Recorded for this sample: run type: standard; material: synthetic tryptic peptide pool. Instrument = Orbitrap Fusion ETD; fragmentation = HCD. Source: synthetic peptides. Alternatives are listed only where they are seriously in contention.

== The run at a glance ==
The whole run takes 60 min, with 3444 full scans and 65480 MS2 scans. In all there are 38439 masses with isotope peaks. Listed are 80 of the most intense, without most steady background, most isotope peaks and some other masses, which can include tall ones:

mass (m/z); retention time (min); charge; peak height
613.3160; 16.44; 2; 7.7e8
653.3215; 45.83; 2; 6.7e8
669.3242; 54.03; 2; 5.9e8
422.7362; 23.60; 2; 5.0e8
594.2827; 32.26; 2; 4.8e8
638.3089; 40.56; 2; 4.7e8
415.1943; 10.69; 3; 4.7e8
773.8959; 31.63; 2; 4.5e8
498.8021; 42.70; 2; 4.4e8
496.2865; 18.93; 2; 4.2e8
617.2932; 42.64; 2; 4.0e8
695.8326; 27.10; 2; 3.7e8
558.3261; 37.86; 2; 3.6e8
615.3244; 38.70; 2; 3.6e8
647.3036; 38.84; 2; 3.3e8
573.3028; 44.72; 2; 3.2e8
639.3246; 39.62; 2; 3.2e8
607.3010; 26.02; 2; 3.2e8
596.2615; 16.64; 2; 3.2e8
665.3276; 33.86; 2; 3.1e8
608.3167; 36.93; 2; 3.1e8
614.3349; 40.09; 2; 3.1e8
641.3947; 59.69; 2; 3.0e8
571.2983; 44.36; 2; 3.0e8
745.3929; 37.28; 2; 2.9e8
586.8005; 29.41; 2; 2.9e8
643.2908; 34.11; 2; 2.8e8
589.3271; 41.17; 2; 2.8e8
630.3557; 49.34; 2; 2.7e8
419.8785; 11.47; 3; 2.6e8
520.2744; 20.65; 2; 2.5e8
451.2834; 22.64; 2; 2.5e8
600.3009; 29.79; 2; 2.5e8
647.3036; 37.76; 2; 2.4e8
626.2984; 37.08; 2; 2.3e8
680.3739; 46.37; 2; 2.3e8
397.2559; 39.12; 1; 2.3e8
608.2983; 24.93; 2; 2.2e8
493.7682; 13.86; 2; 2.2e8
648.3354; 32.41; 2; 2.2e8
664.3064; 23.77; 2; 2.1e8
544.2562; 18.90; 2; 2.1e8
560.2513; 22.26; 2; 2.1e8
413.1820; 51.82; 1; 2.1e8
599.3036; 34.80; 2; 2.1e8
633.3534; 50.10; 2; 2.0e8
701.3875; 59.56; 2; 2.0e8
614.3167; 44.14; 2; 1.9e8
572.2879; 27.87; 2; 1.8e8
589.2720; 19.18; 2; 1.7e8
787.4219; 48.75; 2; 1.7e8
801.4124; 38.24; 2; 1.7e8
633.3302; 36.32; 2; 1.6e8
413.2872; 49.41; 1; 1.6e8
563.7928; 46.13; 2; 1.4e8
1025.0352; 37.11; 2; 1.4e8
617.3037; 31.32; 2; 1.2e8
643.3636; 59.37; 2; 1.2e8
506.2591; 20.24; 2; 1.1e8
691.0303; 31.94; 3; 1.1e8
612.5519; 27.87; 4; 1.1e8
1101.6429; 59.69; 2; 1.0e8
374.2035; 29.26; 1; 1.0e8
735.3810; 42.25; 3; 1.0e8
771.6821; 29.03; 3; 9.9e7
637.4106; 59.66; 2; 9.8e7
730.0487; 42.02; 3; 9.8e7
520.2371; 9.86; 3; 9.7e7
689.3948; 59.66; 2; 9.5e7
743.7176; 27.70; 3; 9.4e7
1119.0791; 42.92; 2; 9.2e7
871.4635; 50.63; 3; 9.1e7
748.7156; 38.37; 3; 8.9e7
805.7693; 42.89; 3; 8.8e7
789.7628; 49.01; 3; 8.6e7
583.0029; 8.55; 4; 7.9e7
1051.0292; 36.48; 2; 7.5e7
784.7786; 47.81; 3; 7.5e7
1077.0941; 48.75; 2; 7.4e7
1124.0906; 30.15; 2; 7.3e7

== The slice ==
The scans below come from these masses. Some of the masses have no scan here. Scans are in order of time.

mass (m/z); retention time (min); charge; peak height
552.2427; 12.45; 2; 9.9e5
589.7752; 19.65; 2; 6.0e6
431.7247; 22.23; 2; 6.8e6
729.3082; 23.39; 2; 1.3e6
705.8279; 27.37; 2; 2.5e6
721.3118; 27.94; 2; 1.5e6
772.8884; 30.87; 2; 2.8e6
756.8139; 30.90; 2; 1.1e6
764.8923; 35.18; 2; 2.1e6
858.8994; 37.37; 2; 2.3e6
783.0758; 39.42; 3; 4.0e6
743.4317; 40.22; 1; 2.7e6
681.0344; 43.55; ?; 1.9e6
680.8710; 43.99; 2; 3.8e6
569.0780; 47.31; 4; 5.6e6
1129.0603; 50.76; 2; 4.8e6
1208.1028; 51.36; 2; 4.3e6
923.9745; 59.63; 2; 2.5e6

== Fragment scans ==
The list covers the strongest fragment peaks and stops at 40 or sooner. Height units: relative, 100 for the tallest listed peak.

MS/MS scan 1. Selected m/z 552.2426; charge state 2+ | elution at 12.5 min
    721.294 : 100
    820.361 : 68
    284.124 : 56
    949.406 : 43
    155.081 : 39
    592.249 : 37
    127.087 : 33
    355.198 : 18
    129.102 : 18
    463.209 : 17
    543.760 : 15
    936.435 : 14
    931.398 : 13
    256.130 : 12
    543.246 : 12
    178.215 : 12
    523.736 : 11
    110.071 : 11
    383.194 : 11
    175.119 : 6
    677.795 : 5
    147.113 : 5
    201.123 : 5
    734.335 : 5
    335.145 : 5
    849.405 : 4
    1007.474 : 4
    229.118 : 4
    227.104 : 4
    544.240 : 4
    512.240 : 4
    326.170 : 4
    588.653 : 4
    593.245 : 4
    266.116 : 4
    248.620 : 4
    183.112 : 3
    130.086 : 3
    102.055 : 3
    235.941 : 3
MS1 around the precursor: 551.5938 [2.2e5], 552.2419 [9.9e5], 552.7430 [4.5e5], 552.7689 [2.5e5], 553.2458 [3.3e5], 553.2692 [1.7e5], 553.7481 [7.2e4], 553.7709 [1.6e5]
Proposed sequence: GPEVEEQC[+57.0215]R (secure, 99%)
Assignments: {"175.119": "y1", "335.145": "y2", "463.209": "y3", "592.249": "y4", "721.294": "y5", "820.361": "y6", "949.406": "y7", "523.736": "y8++", "155.081": "b2", "284.124": "b3", "383.194": "b4", "512.240": "b5", "931.398": "y7-H2O", "266.116": "b3-H2O", "127.087": "a2", "256.130": "a3", "355.198": "a4", "543.246": "precursor-H2O++", "201.123": "int. EV-CO", "227.104": "int. PE", "229.118": "int. EV", "326.170": "int. PEV", "102.055": "imm E", "593.245": "y4 13C"}

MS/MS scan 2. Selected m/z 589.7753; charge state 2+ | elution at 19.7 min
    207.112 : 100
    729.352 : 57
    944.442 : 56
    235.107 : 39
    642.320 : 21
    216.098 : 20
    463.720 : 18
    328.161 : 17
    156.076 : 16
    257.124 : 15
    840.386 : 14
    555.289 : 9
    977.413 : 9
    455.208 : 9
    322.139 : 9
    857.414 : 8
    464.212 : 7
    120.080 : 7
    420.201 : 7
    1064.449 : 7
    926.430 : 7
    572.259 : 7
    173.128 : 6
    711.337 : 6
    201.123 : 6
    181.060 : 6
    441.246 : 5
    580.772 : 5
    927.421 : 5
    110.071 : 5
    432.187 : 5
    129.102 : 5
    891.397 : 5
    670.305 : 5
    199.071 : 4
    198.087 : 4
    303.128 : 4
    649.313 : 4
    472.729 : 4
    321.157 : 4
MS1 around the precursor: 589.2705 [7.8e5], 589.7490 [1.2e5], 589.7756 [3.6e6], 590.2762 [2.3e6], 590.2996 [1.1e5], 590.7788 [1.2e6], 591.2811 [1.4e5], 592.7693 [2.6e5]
Proposed sequence: SFSQSSNLATH (secure, 99%)
Assignments: {"156.076": "y1", "257.124": "y2", "328.161": "y3", "441.246": "y4", "555.289": "y5", "642.320": "y6", "729.352": "y7", "857.414": "y8", "944.442": "y9", "472.729": "y9++", "235.107": "b2", "322.139": "b3", "711.337": "y7-H2O", "840.386": "y8-NH3", "420.201": "y8-H2O++", "926.430": "y9-H2O", "927.421": "y9-NH3", "463.720": "y9-H2O++", "464.212": "y9-NH3++", "432.187": "b4-H2O", "207.112": "a2", "580.772": "precursor-H2O++", "198.087": "int. SQ-H2O", "216.098": "int. SQ", "303.128": "int. SQS", "110.071": "imm H", "120.080": "imm F"}

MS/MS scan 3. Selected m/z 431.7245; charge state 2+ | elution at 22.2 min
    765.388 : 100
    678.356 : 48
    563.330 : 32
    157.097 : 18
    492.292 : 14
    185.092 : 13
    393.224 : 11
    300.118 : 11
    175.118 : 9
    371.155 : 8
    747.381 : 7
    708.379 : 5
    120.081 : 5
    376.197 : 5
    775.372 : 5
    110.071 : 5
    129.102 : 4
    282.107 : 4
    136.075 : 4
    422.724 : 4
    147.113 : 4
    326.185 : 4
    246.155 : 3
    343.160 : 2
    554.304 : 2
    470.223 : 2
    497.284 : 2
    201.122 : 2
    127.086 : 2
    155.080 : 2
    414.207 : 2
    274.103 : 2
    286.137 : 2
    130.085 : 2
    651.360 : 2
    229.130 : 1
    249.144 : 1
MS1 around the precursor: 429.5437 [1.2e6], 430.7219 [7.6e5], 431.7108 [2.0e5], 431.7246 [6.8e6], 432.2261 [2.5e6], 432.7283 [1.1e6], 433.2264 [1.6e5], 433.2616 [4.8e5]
Proposed sequence: PSDAVFAR (secure, 99%)
Assignments: {"175.118": "y1", "246.155": "y2", "393.224": "y3", "492.292": "y4", "563.330": "y5", "678.356": "y6", "765.388": "y7", "185.092": "b2", "300.118": "b3", "371.155": "b4", "470.223": "b5", "229.130": "y2-NH3", "376.197": "y3-NH3", "747.381": "y7-H2O", "282.107": "b3-H2O", "157.097": "a2", "343.160": "a4", "274.103": "int. SDA", "286.137": "int. DAV", "120.081": "imm F"}

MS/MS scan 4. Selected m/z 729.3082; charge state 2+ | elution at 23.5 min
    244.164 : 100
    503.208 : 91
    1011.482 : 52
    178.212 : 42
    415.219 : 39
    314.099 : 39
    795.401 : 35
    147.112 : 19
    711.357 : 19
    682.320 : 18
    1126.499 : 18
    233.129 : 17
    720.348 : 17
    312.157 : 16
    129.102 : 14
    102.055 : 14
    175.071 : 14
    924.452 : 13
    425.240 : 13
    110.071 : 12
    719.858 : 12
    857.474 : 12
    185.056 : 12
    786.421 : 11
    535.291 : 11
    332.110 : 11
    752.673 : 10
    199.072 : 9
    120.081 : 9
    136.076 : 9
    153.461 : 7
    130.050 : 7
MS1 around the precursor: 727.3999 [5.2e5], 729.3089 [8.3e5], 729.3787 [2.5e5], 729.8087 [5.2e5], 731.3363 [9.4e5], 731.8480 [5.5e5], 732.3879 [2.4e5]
Proposed sequence: DSEDSELM[+15.9949]YQPK (secure, 99%)
Assignments: {"147.112": "y1", "244.164": "y2", "535.291": "y4", "682.320": "y5", "795.401": "y6", "924.452": "y7", "1011.482": "y8", "1126.499": "y9", "332.110": "b3", "129.102": "y1-H2O", "185.056": "b2-H2O", "314.099": "b3-H2O", "175.071": "a2", "102.055": "imm E", "136.076": "imm Y"}

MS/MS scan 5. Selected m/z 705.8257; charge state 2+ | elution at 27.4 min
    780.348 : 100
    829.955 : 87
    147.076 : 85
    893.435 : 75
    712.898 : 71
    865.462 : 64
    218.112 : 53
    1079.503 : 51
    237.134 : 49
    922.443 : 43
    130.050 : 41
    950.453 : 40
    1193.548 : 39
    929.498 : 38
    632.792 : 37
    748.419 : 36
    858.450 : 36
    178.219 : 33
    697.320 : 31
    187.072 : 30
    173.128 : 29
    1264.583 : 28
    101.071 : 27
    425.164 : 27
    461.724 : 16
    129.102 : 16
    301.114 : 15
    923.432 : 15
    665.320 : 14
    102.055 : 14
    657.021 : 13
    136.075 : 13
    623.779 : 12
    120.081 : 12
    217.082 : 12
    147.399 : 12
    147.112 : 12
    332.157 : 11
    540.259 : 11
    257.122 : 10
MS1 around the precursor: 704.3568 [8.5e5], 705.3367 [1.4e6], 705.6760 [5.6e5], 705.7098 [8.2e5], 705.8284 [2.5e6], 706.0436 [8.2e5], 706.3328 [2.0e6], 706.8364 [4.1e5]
Proposed sequence: VHAEDLDLGENAQ (secure, 99%)
Assignments: {"147.076": "y1", "218.112": "y2", "332.157": "y3", "237.134": "b2", "665.320": "b6", "780.348": "b7", "893.435": "b8", "950.453": "b9", "1079.503": "b10", "540.259": "b10++", "1193.548": "b11", "1264.583": "b12", "632.792": "b12++", "130.050": "y1-NH3", "623.779": "b12-H2O++", "697.320": "precursor-NH3++", "187.072": "int. GE", "301.114": "int. GEN", "101.071": "imm Q", "102.055": "imm E"}

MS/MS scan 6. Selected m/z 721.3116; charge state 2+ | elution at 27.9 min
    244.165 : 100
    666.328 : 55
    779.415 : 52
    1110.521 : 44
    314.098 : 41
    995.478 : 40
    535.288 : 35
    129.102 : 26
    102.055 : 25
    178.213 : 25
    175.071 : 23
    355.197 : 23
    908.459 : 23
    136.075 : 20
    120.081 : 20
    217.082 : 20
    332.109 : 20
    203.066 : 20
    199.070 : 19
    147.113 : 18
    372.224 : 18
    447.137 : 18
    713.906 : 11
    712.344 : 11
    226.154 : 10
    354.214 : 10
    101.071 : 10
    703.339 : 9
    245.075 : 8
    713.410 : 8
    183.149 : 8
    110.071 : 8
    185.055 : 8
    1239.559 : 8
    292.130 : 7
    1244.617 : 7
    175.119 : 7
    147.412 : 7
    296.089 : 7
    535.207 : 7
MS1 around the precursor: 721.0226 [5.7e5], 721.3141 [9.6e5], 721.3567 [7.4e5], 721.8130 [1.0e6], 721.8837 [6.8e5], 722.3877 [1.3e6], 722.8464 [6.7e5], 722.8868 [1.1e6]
Relative to scan 4, this peptide measures about 15.99 Da lighter. Shared peaks include scan 4's b3, y1, y2 and y4. Shifted by that mass: scan 4's y5 to 666.328, y6 to 779.415, y7 to 908.459, y8 to 995.478, y9 to 1110.521.
Proposed sequence: DSEDSELMYQPK (secure, 99%)
Assignments: {"147.113": "y1", "244.165": "y2", "372.224": "y3", "535.288": "y4", "666.328": "y5", "779.415": "y6", "908.459": "y7", "995.478": "y8", "1110.521": "y9", "1239.559": "y10", "203.066": "b2", "332.109": "b3", "447.137": "b4", "129.102": "y1-H2O", "226.154": "y2-H2O", "354.214": "y3-H2O", "355.197": "y3-NH3", "185.055": "b2-H2O", "314.098": "b3-H2O", "175.071": "a2", "199.070": "int. SE-H2O", "217.082": "int. SE", "245.075": "int. ED", "292.130": "int. YQ", "101.071": "imm Q", "102.055": "imm E", "136.075": "imm Y"}

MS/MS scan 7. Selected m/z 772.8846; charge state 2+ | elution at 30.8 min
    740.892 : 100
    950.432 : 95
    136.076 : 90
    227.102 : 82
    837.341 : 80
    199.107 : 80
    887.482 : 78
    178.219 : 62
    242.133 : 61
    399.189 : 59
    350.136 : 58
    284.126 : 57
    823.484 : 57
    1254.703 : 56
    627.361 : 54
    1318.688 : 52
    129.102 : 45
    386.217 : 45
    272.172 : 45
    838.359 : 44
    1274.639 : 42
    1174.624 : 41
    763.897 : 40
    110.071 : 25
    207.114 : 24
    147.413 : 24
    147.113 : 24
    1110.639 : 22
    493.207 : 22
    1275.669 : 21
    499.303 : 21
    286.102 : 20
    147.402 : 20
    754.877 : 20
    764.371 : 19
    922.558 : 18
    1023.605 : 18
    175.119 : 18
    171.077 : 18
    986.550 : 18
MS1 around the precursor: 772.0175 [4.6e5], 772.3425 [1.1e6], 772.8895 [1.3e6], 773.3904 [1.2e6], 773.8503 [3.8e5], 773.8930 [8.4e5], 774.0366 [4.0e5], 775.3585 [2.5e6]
Proposed sequence: PEGSSTVM[+15.9949]LQLNPR (probable, 90%)
Assignments: {"175.119": "y1", "272.172": "y2", "386.217": "y3", "499.303": "y4", "627.361": "y5", "887.482": "y7", "986.550": "y8", "1174.624": "y10", "1318.688": "y12", "227.102": "b2", "284.126": "b3", "823.484": "y7-CH4SO", "922.558": "y8-CH4SO", "1023.605": "y9-CH4SO", "1110.639": "y10-CH4SO", "1254.703": "y12-CH4SO", "199.107": "a2", "740.892": "precursor-CH4SO++", "763.897": "precursor-H2O++"}

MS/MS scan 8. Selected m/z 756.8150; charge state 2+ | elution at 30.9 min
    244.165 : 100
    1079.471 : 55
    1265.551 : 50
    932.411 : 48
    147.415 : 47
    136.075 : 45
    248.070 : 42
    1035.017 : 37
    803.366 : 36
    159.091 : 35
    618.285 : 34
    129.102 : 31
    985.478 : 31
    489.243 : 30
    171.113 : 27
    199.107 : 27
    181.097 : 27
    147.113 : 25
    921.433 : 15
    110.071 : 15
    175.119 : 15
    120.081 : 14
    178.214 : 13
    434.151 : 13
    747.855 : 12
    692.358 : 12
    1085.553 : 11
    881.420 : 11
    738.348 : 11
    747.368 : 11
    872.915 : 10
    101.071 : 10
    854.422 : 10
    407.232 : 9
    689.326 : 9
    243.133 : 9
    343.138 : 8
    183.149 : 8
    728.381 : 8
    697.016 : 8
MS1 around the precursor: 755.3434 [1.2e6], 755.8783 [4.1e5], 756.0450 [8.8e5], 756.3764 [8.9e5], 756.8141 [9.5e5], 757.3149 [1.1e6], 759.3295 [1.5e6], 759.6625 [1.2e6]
Proposed sequence: SC[+57.0215]WFENAEGQER (secure, 99%)
Assignments: {"175.119": "y1", "489.243": "y4", "618.285": "y5", "689.326": "y6", "803.366": "y7", "932.411": "y8", "1079.471": "y9", "1265.551": "y10", "248.070": "b2", "434.151": "b3", "101.071": "imm Q", "120.081": "imm F", "159.091": "imm W"}

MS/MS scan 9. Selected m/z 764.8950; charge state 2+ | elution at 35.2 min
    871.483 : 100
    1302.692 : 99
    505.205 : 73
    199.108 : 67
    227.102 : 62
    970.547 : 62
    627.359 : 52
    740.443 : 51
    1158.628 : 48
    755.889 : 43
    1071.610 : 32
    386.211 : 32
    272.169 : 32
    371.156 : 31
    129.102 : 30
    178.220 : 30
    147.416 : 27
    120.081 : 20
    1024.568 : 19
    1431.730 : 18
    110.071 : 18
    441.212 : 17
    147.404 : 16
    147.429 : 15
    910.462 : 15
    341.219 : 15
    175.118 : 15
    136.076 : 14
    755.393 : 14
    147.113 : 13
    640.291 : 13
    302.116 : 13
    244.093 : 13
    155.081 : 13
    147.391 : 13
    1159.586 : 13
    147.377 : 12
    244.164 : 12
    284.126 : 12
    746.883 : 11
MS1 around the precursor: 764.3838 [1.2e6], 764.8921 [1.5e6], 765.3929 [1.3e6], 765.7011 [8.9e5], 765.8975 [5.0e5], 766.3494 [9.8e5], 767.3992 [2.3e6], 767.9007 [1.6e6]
Against scan 7, the neutral mass is about 15.98 Da lighter. Recurring here: scan 7's b2, b3, y1, y2, y3 and y5. Moved by the same mass: that scan's y7 to 871.483, y10 to 1158.628, y12 to 1302.692.
Proposed sequence: PEGSSTVMLQLNPR (secure, 99%)
Assignments: {"175.118": "y1", "272.169": "y2", "386.211": "y3", "627.359": "y5", "740.443": "y6", "871.483": "y7", "970.547": "y8", "1071.610": "y9", "1158.628": "y10", "1302.692": "y12", "1431.730": "y13", "227.102": "b2", "284.126": "b3", "371.156": "b4", "640.291": "b7-H2O", "199.108": "a2", "755.889": "precursor-H2O++"}

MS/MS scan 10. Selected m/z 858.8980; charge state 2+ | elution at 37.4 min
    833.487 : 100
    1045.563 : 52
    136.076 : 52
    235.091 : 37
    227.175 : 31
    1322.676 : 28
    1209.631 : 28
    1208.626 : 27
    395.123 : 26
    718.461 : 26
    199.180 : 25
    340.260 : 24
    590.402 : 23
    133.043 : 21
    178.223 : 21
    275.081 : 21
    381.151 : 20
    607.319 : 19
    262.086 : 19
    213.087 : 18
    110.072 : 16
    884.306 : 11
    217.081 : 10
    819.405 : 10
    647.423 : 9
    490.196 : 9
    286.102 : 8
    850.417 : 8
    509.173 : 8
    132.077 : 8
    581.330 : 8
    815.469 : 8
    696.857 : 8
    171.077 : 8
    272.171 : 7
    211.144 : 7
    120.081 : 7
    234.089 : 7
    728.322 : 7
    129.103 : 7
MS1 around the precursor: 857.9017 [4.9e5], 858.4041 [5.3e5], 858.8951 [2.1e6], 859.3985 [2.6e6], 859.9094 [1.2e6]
Proposed sequence: LLLLHGADPDYNC[+57.0215]TD (secure, 99%)
Assignments: {"235.091": "y2", "395.123": "y3", "884.306": "y7", "227.175": "b2", "340.260": "b3", "590.402": "b5", "647.423": "b6", "718.461": "b7", "833.487": "b8", "1045.563": "b10", "1208.626": "b11", "1322.676": "b12", "217.081": "y2-H2O", "815.469": "b8-H2O", "199.180": "a2", "213.087": "int. DP", "234.089": "int. C[+57.0215]T-CO", "262.086": "int. C[+57.0215]T", "275.081": "int. NC[+57.0215]", "381.151": "int. HGAD", "490.196": "int. PDYN", "110.072": "imm H", "133.043": "imm C(cam)", "136.076": "imm Y", "1209.631": "b11 13C"}

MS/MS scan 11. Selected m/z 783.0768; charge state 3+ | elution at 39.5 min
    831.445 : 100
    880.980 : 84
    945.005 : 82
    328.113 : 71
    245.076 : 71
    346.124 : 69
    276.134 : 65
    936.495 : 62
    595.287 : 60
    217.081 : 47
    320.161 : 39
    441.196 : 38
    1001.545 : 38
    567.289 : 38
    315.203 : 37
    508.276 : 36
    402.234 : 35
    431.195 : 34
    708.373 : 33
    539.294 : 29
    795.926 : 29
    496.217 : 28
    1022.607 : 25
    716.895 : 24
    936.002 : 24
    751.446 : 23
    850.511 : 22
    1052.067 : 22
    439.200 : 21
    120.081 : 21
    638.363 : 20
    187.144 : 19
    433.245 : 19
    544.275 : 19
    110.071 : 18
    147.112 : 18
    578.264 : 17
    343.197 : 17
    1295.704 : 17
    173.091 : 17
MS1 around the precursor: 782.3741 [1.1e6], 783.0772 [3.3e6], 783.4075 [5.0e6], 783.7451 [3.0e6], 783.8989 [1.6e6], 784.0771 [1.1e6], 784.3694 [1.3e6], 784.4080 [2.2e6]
Proposed sequence: DETLQVASAHC[+57.0215]ITAVLVHSPAK (secure, 99%)
Assignments: {"147.112": "y1", "315.203": "y3", "402.234": "y4", "539.294": "y5", "638.363": "y6", "751.446": "y7", "850.511": "y8", "1022.607": "y10", "1295.704": "y12", "716.895": "y13++", "795.926": "y15++", "831.445": "y16++", "880.980": "y17++", "945.005": "y18++", "1001.545": "y19++", "1052.067": "y20++", "245.076": "b2", "346.124": "b3", "708.373": "y13-NH3++", "936.002": "y18-H2O++", "936.495": "y18-NH3++", "328.113": "b3-H2O", "441.196": "b4-H2O", "217.081": "a2", "173.091": "int. TA", "343.197": "int. TLQ", "110.071": "imm H"}

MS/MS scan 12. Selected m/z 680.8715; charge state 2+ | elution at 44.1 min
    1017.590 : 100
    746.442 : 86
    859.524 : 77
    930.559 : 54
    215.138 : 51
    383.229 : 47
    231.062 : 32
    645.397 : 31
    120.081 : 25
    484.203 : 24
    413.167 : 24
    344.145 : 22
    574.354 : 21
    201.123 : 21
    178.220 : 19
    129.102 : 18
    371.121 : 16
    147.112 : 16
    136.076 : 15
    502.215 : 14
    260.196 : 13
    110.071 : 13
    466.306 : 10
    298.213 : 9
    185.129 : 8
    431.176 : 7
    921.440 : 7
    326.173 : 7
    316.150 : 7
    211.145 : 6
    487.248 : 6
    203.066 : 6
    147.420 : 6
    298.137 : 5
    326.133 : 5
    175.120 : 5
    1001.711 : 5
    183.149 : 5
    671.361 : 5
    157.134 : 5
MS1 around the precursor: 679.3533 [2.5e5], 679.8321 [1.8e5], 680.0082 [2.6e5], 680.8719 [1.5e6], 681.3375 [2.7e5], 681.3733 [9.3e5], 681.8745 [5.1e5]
Proposed sequence: DDISALTASNLLK (secure, 99%)
Assignments: {"147.112": "y1", "260.196": "y2", "574.354": "y5", "645.397": "y6", "746.442": "y7", "859.524": "y8", "930.559": "y9", "1017.590": "y10", "231.062": "b2", "344.145": "b3", "431.176": "b4", "502.215": "b5", "129.102": "y1-H2O", "326.133": "b3-H2O", "413.167": "b4-H2O", "484.203": "b5-H2O", "203.066": "a2", "316.150": "a3", "157.134": "int. AL-CO", "185.129": "int. AL", "201.123": "int. IS", "215.138": "int. LT"}

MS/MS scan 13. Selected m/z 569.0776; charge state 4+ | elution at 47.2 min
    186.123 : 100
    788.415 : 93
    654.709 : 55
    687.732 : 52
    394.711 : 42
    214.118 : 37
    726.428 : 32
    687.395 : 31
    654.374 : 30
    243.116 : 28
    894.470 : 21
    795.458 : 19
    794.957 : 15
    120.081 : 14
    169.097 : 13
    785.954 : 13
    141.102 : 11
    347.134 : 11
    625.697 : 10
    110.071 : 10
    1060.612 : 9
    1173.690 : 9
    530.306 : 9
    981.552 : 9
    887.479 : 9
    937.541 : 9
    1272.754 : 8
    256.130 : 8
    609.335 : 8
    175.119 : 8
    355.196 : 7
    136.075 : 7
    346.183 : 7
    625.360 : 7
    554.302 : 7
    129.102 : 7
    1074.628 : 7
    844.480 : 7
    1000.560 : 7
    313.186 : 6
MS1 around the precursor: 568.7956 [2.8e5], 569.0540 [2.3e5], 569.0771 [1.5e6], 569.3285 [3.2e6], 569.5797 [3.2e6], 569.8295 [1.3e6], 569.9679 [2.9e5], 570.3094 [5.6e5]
Proposed sequence: NVVSSVVHPLLQLVPHLHER (secure, 99%)
Assignments: {"175.119": "y1", "554.302": "y4", "346.183": "y5++", "788.415": "y6", "394.711": "y6++", "887.479": "y7", "1000.560": "y8", "726.428": "y12++", "794.957": "y13++", "530.306": "y13+++", "844.480": "y14++", "937.541": "y16++", "625.360": "y16+++", "654.374": "y17+++", "687.395": "y18+++", "214.118": "b2", "313.186": "b3", "785.954": "y13-H2O++", "186.123": "a2", "110.071": "imm H", "625.697": "y16+++ 13C", "654.709": "y17+++ 13C", "687.732": "y18+++ 13C", "795.458": "y13++ 13C"}

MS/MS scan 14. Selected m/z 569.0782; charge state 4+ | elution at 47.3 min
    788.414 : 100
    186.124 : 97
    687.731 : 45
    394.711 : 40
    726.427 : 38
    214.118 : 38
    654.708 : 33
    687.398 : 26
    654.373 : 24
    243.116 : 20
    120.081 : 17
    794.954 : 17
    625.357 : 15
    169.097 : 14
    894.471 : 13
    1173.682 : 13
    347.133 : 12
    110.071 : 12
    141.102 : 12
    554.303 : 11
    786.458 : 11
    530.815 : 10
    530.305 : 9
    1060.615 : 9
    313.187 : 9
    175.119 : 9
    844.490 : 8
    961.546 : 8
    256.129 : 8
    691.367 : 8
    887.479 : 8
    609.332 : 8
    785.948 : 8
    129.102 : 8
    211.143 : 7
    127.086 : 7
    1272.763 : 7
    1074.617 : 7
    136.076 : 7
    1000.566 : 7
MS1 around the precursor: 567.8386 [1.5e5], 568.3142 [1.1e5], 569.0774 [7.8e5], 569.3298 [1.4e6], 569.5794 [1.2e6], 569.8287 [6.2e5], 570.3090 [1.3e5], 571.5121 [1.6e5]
The same precursor as scan 13 and at about the same time. The peaks in common include scan 13's y8, y12++, y13++, y13+++, y14++, y16+++, y17+++ and y18+++.
Proposed sequence: NVVSSVVHPLLQLVPHLHER (secure, 99%)
Assignments: {"175.119": "y1", "554.303": "y4", "691.367": "y5", "788.414": "y6", "394.711": "y6++", "887.479": "y7", "1000.566": "y8", "726.427": "y12++", "794.954": "y13++", "530.305": "y13+++", "844.490": "y14++", "625.357": "y16+++", "654.373": "y17+++", "687.398": "y18+++", "214.118": "b2", "313.187": "b3", "785.948": "y13-H2O++", "186.124": "a2", "211.143": "int. PL", "110.071": "imm H", "654.708": "y17+++ 13C", "687.731": "y18+++ 13C", "786.458": "y13-H2O++ 13C"}

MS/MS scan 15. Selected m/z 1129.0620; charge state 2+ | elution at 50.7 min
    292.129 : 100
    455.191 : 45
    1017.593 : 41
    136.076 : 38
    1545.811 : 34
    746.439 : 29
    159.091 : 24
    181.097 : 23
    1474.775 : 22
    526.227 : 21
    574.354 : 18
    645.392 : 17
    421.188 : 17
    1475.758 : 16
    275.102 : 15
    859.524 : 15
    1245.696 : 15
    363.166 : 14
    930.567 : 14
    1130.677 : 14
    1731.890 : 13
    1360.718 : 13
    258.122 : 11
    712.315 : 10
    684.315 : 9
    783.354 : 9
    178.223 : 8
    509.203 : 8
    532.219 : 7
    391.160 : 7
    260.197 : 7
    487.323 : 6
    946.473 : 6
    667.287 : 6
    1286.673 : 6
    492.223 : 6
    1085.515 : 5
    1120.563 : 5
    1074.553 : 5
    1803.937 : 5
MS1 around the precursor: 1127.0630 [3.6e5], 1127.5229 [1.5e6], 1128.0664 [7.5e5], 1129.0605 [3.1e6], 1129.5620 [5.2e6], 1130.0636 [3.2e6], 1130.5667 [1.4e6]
Compared with scan 12, the neutral mass is about 896.38 Da heavier. Shared peaks include scan 12's y2, y5, y6, y7, y8, y9 and y10.
Proposed sequence: YQYAWANDDISALTASNLLK (secure, 99%)
Assignments: {"260.197": "y2", "487.323": "y4", "574.354": "y5", "645.392": "y6", "746.439": "y7", "859.524": "y8", "930.567": "y9", "1017.593": "y10", "1130.677": "y11", "1245.696": "y12", "1360.718": "y13", "1474.775": "y14", "1545.811": "y15", "1731.890": "y16", "292.129": "b2", "455.191": "b3", "526.227": "b4", "712.315": "b5", "275.102": "b2-NH3", "509.203": "b4-NH3", "684.315": "a5", "258.122": "int. AW", "363.166": "int. QYA", "421.188": "int. YAW", "492.223": "int. YAWA", "136.076": "imm Y", "159.091": "imm W", "1475.758": "y14 13C"}

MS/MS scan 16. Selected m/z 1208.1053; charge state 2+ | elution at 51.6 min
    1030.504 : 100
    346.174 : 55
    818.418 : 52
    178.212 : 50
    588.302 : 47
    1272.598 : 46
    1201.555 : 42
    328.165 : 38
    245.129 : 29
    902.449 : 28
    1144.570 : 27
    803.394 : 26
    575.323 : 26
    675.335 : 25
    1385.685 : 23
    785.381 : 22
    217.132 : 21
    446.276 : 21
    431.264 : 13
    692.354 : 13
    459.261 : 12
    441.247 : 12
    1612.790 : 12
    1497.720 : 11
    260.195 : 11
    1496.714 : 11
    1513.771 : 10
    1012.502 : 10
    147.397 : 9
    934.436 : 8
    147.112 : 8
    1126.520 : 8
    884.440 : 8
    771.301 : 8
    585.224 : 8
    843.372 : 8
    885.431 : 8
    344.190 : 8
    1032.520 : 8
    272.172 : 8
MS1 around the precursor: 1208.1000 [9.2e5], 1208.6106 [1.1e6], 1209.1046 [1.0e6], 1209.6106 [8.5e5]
Proposed sequence: PFTLESQVQIAGNPDGWEWIK (secure, 99%)
Assignments: {"147.112": "y1", "260.195": "y2", "446.276": "y3", "575.323": "y4", "818.418": "y6", "1201.555": "y10", "1272.598": "y11", "1513.771": "y13", "1612.790": "y14", "245.129": "b2", "346.174": "b3", "459.261": "b4", "588.302": "b5", "675.335": "b6", "803.394": "b7", "902.449": "b8", "1030.504": "b9", "1385.685": "b13", "1126.520": "y9-H2O", "1496.714": "y13-NH3", "328.165": "b3-H2O", "441.247": "b4-H2O", "785.381": "b7-H2O", "884.440": "b8-H2O", "885.431": "b8-NH3", "1012.502": "b9-H2O", "217.132": "a2", "431.264": "a4", "585.224": "int. PDGWE", "771.301": "int. PDGWEW", "1497.720": "y13-NH3 13C"}

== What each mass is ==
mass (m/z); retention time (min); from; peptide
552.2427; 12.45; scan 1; GPEVEEQC[+57.0215]R
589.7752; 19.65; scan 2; SFSQSSNLATH
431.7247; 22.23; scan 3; PSDAVFAR
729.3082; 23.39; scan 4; DSEDSELM[+15.9949]YQPK
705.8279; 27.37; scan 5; VHAEDLDLGENAQ
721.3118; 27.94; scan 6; DSEDSELMYQPK
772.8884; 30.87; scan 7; PEGSSTVM[+15.9949]LQLNPR
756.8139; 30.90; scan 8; SC[+57.0215]WFENAEGQER
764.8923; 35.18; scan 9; PEGSSTVMLQLNPR
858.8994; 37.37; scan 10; LLLLHGADPDYNC[+57.0215]TD
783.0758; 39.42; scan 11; DETLQVASAHC[+57.0215]ITAVLVHSPAK
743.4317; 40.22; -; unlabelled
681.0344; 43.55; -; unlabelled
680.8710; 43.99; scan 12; DDISALTASNLLK
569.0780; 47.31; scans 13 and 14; NVVSSVVHPLLQLVPHLHER
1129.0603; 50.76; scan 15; YQYAWANDDISALTASNLLK
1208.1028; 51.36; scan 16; PFTLESQVQIAGNPDGWEWIK
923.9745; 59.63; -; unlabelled